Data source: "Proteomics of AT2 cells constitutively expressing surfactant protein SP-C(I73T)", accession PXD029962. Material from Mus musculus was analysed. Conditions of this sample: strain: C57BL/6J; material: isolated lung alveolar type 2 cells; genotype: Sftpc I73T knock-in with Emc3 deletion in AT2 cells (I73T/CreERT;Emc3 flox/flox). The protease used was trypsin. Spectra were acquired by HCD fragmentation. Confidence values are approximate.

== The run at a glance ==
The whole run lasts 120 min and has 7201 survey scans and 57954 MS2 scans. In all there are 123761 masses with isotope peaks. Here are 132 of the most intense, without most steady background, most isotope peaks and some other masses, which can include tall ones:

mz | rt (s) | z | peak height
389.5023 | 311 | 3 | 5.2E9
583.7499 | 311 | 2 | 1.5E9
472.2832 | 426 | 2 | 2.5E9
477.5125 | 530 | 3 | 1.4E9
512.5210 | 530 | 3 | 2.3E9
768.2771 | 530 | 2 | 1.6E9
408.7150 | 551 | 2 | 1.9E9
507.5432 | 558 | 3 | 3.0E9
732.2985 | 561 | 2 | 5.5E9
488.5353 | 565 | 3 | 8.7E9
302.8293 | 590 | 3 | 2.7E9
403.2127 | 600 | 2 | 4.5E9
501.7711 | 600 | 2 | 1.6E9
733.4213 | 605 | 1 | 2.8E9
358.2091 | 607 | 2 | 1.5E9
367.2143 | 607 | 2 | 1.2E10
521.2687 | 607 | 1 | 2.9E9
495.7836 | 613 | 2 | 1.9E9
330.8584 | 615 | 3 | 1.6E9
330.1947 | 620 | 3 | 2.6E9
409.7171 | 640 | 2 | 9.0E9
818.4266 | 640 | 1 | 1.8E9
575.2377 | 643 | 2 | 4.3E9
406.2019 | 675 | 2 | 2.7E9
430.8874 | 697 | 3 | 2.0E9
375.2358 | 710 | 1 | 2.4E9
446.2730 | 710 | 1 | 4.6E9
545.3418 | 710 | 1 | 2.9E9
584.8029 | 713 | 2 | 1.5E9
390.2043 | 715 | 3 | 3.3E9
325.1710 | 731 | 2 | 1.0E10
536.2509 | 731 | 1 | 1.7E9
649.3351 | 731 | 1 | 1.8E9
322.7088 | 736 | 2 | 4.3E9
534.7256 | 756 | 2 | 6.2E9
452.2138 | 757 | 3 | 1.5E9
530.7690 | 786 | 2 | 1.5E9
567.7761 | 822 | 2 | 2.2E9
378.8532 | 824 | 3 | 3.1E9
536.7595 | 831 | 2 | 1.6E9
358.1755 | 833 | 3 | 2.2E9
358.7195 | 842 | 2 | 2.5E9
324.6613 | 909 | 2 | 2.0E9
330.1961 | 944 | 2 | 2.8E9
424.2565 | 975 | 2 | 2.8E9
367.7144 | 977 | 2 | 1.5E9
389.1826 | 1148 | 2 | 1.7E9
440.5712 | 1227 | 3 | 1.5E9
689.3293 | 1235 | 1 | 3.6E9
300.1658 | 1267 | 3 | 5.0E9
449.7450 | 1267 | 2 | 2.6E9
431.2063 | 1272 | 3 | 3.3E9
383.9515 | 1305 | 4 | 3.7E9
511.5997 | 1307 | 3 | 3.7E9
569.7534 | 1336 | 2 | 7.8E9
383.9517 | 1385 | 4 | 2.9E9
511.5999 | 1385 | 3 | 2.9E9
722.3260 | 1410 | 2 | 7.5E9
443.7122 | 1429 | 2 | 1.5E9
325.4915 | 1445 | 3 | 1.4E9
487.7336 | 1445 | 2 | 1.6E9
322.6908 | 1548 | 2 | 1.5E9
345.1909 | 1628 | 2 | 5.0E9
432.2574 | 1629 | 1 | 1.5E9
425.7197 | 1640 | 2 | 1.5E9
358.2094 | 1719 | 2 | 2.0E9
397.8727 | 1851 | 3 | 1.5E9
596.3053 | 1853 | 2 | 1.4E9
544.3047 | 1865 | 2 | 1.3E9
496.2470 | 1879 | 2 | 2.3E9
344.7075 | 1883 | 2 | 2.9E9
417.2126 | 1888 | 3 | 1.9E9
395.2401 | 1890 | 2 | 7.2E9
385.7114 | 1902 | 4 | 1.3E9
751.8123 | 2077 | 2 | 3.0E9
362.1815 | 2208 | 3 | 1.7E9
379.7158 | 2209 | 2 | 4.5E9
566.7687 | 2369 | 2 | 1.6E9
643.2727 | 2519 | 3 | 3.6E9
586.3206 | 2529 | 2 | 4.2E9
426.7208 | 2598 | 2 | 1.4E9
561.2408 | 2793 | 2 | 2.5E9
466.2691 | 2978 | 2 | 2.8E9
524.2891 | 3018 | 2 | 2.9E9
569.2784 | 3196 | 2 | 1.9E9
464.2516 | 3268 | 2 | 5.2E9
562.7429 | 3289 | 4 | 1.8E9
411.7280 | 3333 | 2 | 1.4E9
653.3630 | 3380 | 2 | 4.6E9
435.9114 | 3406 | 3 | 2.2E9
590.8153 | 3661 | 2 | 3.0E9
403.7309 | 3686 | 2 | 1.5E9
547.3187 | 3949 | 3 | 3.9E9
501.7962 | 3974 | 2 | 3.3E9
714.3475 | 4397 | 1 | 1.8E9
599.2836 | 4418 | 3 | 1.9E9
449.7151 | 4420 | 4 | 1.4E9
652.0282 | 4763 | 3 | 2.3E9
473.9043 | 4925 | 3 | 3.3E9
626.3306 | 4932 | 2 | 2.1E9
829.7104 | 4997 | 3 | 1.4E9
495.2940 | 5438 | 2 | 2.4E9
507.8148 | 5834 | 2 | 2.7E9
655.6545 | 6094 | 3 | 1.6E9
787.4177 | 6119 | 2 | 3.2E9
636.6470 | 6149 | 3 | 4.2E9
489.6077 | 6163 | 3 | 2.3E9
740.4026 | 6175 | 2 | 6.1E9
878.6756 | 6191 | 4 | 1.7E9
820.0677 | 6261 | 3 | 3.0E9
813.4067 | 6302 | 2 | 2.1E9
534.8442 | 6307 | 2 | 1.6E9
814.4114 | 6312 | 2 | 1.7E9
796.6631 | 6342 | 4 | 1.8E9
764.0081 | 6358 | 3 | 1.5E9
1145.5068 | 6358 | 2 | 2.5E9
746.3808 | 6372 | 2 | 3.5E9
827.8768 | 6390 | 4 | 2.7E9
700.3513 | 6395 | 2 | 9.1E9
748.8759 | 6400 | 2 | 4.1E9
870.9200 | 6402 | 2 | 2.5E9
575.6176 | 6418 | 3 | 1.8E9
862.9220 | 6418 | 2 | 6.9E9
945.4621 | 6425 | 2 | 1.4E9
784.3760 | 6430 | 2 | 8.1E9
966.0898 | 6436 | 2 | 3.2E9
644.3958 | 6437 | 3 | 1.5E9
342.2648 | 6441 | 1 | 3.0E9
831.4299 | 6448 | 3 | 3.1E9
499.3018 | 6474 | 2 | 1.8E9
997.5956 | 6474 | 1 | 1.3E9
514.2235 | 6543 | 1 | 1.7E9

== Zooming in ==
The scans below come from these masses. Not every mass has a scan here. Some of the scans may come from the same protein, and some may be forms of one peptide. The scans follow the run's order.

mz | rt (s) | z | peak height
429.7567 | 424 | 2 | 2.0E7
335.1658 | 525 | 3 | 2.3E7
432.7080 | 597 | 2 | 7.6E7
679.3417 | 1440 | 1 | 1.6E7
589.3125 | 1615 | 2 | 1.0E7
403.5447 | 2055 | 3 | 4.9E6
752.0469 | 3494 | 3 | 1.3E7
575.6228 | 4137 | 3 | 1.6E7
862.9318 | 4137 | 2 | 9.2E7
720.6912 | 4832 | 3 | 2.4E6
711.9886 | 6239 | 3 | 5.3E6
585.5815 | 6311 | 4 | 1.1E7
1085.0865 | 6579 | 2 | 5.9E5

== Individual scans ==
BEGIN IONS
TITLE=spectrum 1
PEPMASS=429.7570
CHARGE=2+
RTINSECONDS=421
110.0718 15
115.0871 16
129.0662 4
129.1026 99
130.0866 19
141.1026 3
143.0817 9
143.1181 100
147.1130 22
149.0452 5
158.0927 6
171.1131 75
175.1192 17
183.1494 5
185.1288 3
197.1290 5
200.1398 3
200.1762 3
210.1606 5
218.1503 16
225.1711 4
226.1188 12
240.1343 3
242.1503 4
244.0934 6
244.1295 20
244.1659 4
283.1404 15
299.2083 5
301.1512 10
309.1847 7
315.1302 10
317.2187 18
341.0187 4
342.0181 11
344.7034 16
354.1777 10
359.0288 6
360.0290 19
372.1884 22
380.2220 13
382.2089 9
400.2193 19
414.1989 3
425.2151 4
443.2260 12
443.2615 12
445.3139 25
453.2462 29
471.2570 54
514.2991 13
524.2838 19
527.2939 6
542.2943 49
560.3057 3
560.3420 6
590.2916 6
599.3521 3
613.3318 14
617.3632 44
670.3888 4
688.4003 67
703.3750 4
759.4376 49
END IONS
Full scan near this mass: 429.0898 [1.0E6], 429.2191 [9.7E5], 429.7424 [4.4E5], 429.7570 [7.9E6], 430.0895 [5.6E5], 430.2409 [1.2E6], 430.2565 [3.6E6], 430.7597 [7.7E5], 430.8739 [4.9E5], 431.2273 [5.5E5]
Peaks accounted for: y1+ +K (147.1130), y2+ +A (218.1503), y3+ +V (317.2187), y4+ +K (445.3139), y5+ +D (560.3420), y6+ +G (617.3632), y6++ (309.1847), y7+ +A (688.4003), y7++ (344.7034), y8+ +A (759.4376), y8++ (380.2220), b2+ +VA (171.1131), b3+ +A (242.1503), b5+ +GD (414.1989), b6+ +K (542.2943), y1-H2O+ (129.1026), y1-NH3+ (130.0866), y2-H2O+ (200.1398), y3-H2O+ (299.2083), y6-H2O+ (599.3521), y7-H2O+ (670.3888), b6-H2O+ (524.2838), a2+ (143.1181), a6+ (514.2991), int AA-CO (115.0871), int AG (129.0662), int AA (143.0817), int AGD (244.0934), int DK (244.1295), int GDK (301.1512), int AAGD (315.1302), int AGDK (372.1884), int GDKV (400.2193)
Top hit: VAAGDKVAK, probability 0.99

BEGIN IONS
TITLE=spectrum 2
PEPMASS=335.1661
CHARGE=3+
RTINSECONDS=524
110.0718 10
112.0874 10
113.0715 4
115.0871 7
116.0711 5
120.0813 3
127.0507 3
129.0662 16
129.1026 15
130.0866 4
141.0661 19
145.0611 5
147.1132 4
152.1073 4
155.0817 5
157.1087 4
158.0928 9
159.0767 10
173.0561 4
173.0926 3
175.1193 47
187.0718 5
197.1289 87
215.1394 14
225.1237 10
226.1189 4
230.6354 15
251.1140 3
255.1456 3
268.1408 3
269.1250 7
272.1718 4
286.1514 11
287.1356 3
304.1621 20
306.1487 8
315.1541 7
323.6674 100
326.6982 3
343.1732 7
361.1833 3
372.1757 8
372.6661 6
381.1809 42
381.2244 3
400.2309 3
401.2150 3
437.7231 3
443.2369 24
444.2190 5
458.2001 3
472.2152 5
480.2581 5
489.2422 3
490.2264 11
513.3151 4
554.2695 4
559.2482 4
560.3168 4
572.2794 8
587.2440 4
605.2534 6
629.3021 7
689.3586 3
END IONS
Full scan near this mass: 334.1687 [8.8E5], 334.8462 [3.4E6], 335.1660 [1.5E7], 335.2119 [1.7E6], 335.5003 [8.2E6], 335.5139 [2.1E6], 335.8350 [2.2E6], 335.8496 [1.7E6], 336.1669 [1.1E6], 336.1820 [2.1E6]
Peaks accounted for: y1+ +R (175.1193), y2+ +E (304.1621), y3++ +R (230.6354), y5++ +GE (323.6674), y6++ +D (381.1809), y7++ +L (437.7231), y1-H2O+ (157.1087), y1-NH3+ (158.0928), y2-H2O+ (286.1514), y2-NH3+ (287.1356), y3-NH3+ (443.2369), y4-NH3+ (572.2794), y5-NH3+ (629.3021), y5-NH3++ (315.1541), y6-H2O++ (372.1757), y6-NH3++ (372.6661), b2-H2O+ (225.1237), a2+ (215.1394), int DG-CO (145.0611), int GE-CO (159.0767), int DG (173.0561), int GE (187.0718), int GER (343.1732), int DGER (458.2001), int GERE (472.2152), imm(R-NH3) (112.0874)
Top hit: ELDGERER, probability 0.99

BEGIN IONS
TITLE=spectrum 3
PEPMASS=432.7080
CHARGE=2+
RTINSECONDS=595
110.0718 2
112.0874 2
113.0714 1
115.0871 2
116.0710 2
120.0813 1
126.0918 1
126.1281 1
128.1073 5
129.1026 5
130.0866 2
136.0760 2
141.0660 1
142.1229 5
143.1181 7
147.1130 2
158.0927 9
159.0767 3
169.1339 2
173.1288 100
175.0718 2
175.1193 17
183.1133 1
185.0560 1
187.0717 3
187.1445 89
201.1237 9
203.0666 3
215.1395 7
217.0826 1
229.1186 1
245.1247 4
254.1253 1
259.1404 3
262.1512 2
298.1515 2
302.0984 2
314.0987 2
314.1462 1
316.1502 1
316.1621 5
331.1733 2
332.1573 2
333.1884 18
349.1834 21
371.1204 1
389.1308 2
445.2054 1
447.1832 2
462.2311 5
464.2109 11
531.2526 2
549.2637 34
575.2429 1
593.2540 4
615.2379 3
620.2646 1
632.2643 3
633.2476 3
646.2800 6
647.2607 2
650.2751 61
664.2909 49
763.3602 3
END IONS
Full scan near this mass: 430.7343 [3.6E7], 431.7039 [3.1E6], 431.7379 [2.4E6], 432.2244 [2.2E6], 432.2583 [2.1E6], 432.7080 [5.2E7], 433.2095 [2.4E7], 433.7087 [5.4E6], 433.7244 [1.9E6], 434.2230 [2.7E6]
Peaks accounted for: y1+ +R (175.1193), y2+ +S (262.1512), y3+ +S (349.1834), y4+ +D (464.2109), y5+ +E (593.2540), y6+ +G (650.2751), y7+ +L (763.3602), b2+ +TL (215.1395), y1-NH3+ (158.0927), y2-NH3+ (245.1247), y3-H2O+ (331.1733), y3-NH3+ (332.1573), y4-NH3+ (447.1832), y5-H2O+ (575.2429), y6-H2O+ (632.2643), y6-NH3+ (633.2476), a2+ (187.1445), int GE-CO (159.0767), int SS (175.0718), int DS-H2O (185.0560), int GE (187.0717), int DS (203.0666), int GED (302.0984), int GEDS (389.1308), imm(R-NH3) (112.0874)
Top hit: TLGEDSSR, probability 0.99

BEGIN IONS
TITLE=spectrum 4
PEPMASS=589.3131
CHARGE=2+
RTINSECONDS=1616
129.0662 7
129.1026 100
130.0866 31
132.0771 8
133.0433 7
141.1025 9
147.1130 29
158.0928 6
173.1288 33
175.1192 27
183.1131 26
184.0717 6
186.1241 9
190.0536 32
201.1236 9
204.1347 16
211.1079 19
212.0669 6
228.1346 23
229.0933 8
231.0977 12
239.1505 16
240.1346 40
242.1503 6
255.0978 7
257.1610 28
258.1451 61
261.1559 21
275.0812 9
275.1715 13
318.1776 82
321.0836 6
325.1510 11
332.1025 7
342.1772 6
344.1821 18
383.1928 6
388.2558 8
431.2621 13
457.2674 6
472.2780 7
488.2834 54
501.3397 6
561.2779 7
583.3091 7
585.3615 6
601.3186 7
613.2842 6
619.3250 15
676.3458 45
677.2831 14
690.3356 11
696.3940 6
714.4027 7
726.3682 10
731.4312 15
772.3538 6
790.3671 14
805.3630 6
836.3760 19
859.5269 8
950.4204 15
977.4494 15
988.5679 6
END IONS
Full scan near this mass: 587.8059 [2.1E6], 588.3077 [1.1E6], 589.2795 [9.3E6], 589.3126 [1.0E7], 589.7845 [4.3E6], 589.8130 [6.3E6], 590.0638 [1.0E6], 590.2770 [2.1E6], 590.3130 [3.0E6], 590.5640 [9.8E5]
Peaks accounted for: y1+ +K (147.1130), y2+ +Q (275.1715), y3+ +I (388.2558), y4+ +L (501.3397), y6+ +TE (731.4312), y7+ +K (859.5269), y8+ +E (988.5679), b1+ +(ac)-M(ox) (190.0536), b5+ (677.2831), b6+ +L (790.3671), y1-H2O+ (129.1026), y1-NH3+ (130.0866), y2-H2O+ (257.1610), y2-NH3+ (258.1451), y6-NH3+ (714.4027), b2-CH4SO+ (255.0978), b3-CH4SO+ (383.1928), b5-CH4SO+ (613.2842), b6-CH4SO+ (726.3682), b6-H2O+ (772.3538), int TEL (344.1821), int TELI (457.2674), int KTEL (472.2780)
Top hit: (ac)-M(ox)EKTELIQK, probability 0.99
Another precursor seems to contribute: LNNC(cam)GMGIGGGK, 2+, precursor 589.28. Ions: y2+ (204.1347), b2+ (228.1346), y3+ (261.1559), y4+ (318.1776), b3+ (342.1772), y5+ (431.2621), y6+ (488.2834), y7+ (619.3250), y8+ (676.3458), y9+ (836.3760), y10+ (950.4204)

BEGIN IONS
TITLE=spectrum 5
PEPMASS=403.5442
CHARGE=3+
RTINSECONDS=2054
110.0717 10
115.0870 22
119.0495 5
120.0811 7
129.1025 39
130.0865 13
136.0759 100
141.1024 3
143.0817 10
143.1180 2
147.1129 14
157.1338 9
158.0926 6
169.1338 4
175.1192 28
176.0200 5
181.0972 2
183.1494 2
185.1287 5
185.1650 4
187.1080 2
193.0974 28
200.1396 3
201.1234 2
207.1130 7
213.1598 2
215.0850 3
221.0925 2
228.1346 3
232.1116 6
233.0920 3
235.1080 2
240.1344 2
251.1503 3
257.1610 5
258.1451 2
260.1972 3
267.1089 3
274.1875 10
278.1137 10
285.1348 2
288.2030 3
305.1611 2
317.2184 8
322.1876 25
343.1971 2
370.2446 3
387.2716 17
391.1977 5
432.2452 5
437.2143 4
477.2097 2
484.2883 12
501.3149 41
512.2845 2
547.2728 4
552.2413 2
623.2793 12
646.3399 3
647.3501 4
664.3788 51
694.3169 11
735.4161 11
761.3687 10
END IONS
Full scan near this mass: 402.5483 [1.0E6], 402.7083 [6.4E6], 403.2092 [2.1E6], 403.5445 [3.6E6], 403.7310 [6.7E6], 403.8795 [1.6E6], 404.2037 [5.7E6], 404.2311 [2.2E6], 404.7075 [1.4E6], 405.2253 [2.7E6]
Peaks accounted for: y1+ +K (147.1129), y2+ +L (260.1972), y3+ +G (317.2184), y4+ +D (432.2452), y5+ +D (547.2728), y6+ +V (646.3399), y7+ +D (761.3687), b2+ +GY (221.0925), y1-H2O+ (129.1025), y1-NH3+ (130.0865), a2+ (193.0974), int VKD (343.1971), imm(Y) (136.0759)
Top hit: GYVKDVDDGLK, probability 0.99
Another precursor seems to contribute: AAYNLVR, 2+, precursor 403.73. Ions: b2+ (143.0817), y1+ (175.1192), y2+ (274.1875), y3+ (387.2716), y4+ (501.3149), y5+ (664.3788), y6+ (735.4161)

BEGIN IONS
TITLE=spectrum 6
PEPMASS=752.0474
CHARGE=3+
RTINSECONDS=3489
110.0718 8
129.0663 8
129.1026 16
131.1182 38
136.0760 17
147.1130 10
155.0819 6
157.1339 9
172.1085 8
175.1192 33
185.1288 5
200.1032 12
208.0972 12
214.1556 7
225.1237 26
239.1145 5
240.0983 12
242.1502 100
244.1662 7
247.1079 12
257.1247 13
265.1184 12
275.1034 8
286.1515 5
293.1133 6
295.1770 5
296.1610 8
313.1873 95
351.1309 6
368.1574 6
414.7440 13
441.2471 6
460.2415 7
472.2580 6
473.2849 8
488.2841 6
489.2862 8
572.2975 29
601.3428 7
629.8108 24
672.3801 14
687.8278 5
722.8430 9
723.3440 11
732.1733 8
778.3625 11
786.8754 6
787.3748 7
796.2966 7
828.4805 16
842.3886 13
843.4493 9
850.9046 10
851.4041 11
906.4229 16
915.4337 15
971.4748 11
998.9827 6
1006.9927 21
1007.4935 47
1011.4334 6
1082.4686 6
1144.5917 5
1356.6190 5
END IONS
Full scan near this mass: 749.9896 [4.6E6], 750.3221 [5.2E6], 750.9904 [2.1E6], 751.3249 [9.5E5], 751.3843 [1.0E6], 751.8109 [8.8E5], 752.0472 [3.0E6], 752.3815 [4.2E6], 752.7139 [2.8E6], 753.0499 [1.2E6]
Peaks accounted for: y1+ +R (175.1192), y4+ +GLQ (473.2849), y5+ +Q (601.3428), y6+ +A (672.3801), y7+ +R (828.4805), y7++ (414.7440), y8++ +D (472.2580), y10++ +AE (572.2975), y11++ +D (629.8108), y13++ +AD (722.8430), y14++ +Q (786.8754), y15++ +Q (850.9046), y17++ +LQ (971.4748), y18++ +A (1006.9927), b2+ +IQ (242.1502), b3+ +A (313.1873), y2-NH3+ (286.1515), y12-NH3+ (1356.6190), y14-NH3++ (778.3625), y15-NH3++ (842.3886), y16-NH3++ (906.4229), b2-NH3+ (225.1237), b3-H2O+ (295.1770), b3-NH3+ (296.1610), a2+ (214.1556), int AL-CO (157.1339), int QA-CO (172.1085), int AL (185.1288), int QA (200.1032), int QQ (257.1247), int QALQ (441.2471), y13++ 13C (723.3440), y14++ 13C (787.3748), y15++ 13C (851.4041), y18++ 13C (1007.4935)
Top hit: IQALQQQADDAEDRAQGLQR, probability 0.99

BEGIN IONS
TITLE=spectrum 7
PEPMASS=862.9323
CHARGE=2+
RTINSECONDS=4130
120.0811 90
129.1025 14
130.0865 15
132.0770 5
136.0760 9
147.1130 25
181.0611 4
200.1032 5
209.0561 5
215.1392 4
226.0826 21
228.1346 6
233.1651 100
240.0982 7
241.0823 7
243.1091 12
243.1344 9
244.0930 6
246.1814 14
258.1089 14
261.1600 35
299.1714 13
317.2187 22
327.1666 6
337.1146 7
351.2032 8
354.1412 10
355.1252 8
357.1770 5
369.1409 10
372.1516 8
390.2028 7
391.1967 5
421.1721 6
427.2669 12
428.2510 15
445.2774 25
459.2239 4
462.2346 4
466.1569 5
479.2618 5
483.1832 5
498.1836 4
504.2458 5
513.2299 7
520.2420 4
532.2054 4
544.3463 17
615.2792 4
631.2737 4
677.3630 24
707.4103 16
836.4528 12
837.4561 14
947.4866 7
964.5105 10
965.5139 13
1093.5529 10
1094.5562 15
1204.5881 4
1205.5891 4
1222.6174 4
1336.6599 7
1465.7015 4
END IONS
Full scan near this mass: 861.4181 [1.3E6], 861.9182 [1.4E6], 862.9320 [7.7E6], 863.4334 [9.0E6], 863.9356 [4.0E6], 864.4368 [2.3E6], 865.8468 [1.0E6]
Peaks accounted for: y1+ +K (147.1130), y2+ +V (246.1814), y3+ +A (317.2187), y4+ +Q (445.2774), y5+ +V (544.3463), y6+ +Y (707.4103), y7+ +E (836.4528), y8+ +Q (964.5105), y9+ +E (1093.5529), b2+ +FL (261.1600), b3+ +E (390.2028), b4+ +N (504.2458), y1-H2O+ (129.1025), y1-NH3+ (130.0865), y4-H2O+ (427.2669), y4-NH3+ (428.2510), y8-NH3+ (947.4866), y10-NH3+ (1204.5881), b5-NH3+ (615.2792), a2+ (233.1651), int QA (200.1032), int LE-CO (215.1392), int EN-H2O (226.0826), int VQ (228.1346), int QE-H2O (240.0982), int NQ (243.1091), int LE (243.1344), int EN (244.0930), int QE (258.1089), int VQA (299.1714), int ENQ-H2O (354.1412), int LEN (357.1770), int ENQ (372.1516), int YVQ (391.1967), int QEY (421.1721), int YVQA (462.2346), int QEYV (520.2420), imm(F) (120.0811), imm(Y) (136.0760), y8+ 13C (965.5139), y10-NH3+ 13C (1205.5891)
Top hit: FLENQEQEYVQAVK, probability 0.99

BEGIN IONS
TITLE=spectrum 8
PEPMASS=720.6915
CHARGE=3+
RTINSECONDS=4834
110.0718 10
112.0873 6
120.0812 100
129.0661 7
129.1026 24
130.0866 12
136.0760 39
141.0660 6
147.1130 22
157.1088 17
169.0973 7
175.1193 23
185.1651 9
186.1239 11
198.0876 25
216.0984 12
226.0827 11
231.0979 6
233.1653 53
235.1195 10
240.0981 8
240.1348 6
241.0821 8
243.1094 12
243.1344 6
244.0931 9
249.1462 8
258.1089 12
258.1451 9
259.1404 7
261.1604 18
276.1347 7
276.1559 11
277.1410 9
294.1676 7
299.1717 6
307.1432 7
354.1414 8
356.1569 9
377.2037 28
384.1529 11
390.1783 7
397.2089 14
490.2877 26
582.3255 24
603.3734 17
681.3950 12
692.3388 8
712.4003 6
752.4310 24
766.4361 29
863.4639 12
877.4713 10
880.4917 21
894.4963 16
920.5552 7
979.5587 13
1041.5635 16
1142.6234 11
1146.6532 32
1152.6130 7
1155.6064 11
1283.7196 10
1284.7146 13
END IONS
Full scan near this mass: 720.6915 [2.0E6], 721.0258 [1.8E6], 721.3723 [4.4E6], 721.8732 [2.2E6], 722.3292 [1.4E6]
Relative to scan 7, this peptide measures about 435.20 Da heavier. The peaks in common include scan 7's b2+ and y1+. Moved by the same mass: scan 7's y2+ to 681.3950 (y5+ here), y3+ to 752.4310 (y6+ here), y4+ to 880.4917 (y7+ here), y5+ to 979.5587 (y8+ here), y6+ to 1142.6234 (y9+ here).
Peaks accounted for: y1+ +K (147.1130), y3+ +SY (397.2089), y4+ +K(cam) (582.3255), y5+ +V (681.3950), y6+ +A (752.4310), y7+ +Q (880.4917), y8+ +V (979.5587), y8++ (490.2877), y9+ +Y (1142.6234), b2+ +FL (261.1604), y1-H2O+ (129.1026), y1-NH3+ (130.0866), y7-NH3+ (863.4639), a2+ (233.1653), int EN-CO (216.0984), int EN-H2O (226.0827), int QE-H2O (240.0981), int NQ (243.1094), int LE (243.1344), int EN (244.0931), int QE (258.1089), int VQA (299.1717), imm(F) (120.0812), imm(Y) (136.0760)
Top hit: FLENQEQEYVQAVK(cam)SYK, probability 0.90

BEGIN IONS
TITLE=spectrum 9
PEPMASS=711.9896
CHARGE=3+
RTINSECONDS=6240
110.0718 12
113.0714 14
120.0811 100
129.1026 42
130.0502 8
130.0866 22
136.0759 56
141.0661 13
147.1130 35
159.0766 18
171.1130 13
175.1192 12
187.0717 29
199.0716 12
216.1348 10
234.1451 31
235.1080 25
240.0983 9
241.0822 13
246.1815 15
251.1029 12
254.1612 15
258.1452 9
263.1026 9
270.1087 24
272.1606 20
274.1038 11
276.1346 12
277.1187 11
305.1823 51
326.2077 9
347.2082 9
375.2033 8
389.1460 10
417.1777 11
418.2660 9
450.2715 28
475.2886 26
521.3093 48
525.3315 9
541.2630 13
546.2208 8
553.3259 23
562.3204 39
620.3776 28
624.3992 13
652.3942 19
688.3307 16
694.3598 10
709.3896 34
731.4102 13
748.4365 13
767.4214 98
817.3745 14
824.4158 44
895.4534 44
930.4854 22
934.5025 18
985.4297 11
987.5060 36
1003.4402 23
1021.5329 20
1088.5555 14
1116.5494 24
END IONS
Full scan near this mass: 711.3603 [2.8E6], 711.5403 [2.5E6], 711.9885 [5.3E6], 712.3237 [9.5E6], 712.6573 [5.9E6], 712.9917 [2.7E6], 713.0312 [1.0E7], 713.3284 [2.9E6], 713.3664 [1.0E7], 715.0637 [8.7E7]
Peaks accounted for: y1+ +K (147.1130), y2+ +S (234.1451), y3+ +A (305.1823), y4+ +I (418.2660), y5+ +G (475.2886), y6+ +S (562.3204), y7+ +F (709.3896), y8+ +D (824.4158), y9+ +A (895.4534), b2+ +LG (171.1130), y1-H2O+ (129.1026), y1-NH3+ (130.0866), y2-H2O+ (216.1348), int SGI (258.1452), int IAS (272.1606), imm(F) (120.0811)
Top hit: LGMTDAFEE(cam)GMADFSGIASK, probability 0.15; alternatively (cam)-LGMTDAFEEGMADFSGIASK, probability 0.15; alternatively LGMTDAFE(cam)EGMADFSGIASK, probability 0.15; alternatively LGMTDAFEEGM(cam)ADFSGIASK, probability 0.10; alternatively another sequence or form, probability 0.45
The peaks do not settle the modification site.

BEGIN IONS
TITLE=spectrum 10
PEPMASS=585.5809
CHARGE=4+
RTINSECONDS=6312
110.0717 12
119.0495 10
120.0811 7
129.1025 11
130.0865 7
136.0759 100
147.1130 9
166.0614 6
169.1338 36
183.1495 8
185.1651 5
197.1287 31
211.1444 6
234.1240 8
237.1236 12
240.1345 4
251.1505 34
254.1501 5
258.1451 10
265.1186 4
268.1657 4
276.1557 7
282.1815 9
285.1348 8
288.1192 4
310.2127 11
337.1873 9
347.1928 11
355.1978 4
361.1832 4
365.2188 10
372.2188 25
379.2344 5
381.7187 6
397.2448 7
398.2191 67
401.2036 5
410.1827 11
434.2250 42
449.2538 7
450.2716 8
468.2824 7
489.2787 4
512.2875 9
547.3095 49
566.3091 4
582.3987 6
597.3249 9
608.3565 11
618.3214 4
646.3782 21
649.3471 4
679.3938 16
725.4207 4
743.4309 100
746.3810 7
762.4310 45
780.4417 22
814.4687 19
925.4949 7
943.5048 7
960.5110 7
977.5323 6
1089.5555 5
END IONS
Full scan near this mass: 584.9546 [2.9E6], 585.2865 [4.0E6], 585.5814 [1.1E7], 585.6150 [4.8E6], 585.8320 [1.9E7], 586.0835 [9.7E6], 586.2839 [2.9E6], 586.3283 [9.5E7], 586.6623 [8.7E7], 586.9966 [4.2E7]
Peaks accounted for: y3+ +GER (361.1832), y4+ +K (489.2787), y5+ +E (618.3214), y6+ +Q (746.3810), y8+ +TL (960.5110), y9+ +E (1089.5555), b5+ (582.3987), b2-NH3+ (211.1444)
Top hit: KVQLLLNGGDVLETLQEKGER, probability 0.90
Another precursor seems to contribute: IHFPLATYAPVISAEK, 3+, precursor 586.33. Ions: y1+ (147.1130), b2+ (251.1505), y2+ (276.1557), y3+ (347.1928), b3+ (398.2191), y4+ (434.2250), y5+ (547.3095), b5+ (608.3565), y6+ (646.3782), b6+ (679.3938), y7+ (743.4309), b7+ (780.4417), y8+ (814.4687), b8+ (943.5048), y9+ (977.5323)

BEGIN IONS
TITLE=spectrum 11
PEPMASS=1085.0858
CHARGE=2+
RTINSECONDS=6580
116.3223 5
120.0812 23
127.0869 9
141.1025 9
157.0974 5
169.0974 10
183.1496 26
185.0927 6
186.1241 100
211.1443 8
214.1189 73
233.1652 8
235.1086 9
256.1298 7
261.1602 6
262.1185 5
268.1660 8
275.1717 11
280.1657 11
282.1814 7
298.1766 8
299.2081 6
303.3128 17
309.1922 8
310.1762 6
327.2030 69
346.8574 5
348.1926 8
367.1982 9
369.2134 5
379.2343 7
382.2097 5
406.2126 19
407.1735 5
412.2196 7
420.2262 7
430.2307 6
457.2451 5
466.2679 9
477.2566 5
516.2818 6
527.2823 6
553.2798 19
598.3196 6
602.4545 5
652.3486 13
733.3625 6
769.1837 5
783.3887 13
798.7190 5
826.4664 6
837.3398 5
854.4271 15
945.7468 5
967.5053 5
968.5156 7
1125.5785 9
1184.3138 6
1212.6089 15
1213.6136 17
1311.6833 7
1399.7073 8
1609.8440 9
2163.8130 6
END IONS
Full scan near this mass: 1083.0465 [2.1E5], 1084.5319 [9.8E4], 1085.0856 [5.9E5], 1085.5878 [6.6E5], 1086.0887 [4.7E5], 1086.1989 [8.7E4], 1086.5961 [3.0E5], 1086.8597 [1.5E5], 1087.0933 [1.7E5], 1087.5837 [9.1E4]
Peaks accounted for: y3+ +GAK (275.1717), y4+ +M (406.2126), y5+ +F (553.2798), y6+ +V (652.3486), y7+ +M (783.3887), y8+ +A (854.4271), y9+ +L (967.5053), y11+ +SA (1125.5785), y12+ +S (1212.6089), y13+ +V (1311.6833), b2+ +NV (214.1189), b3+ +L (327.2030), b3-H2O+ (309.1922), b3-NH3+ (310.1762), b4-NH3+ (457.2451), a2+ (186.1241), a3+ (299.2081), int SP-CO (157.0974), int PI-CO (183.1496), int SP (185.0927), int PI (211.1443), int LF-CO (233.1652), int FS (235.1086), int LF (261.1602), int SPI-H2O (280.1657), int SPI (298.1766), int LFS (348.1926), int FMGA (407.1735), imm(F) (120.0812), y12+ 13C (1213.6136)
Top hit: NVLFSPISVSSALAMVFMGAK, probability 0.90

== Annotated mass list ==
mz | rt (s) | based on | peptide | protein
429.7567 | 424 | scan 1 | VAAGDKVAK | Pc
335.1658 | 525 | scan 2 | ELDGERER | Tpm4
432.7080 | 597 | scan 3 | TLGEDSSR | Serpinb6b
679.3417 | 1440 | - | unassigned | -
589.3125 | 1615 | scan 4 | (ac)-M(ox)EKTELIQK | Ywhaq
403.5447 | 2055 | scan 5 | GYVKDVDDGLK | Acaca
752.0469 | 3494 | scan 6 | IQALQQQADDAEDRAQGLQR | Tpm4
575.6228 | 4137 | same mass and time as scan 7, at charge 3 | FLENQEQEYVQAVK | Anxa1
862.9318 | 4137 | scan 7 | FLENQEQEYVQAVK | Anxa1
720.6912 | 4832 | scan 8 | FLENQEQEYVQAVK(cam)SYK | Anxa1
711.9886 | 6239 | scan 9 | LGMTDAFEE(cam)GMADFSGIASK (only a guess) | Serpinb6b, if the peptide is right
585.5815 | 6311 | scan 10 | KVQLLLNGGDVLETLQEKGER | Gclc
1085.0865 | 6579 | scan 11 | NVLFSPISVSSALAMVFMGAK | Serpinb6b

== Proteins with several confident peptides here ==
- Scans 2 and 6: 2 peptides of Tropomyosin alpha-4 chain (Tpm4, Q6IRU2). These scans cover residues 14-41 of its 248 residues.
- Scans 3 and 11: 2 peptides of NK13 (Serpinb6b, O08804). These scans cover residues 18-46 of its 377 residues. Scan 9 may belong here too.
- Scans 7 and 8: 2 peptides of Annexin A1 (Anxa1, P10107). These scans cover residues 13-29 of its 346 residues.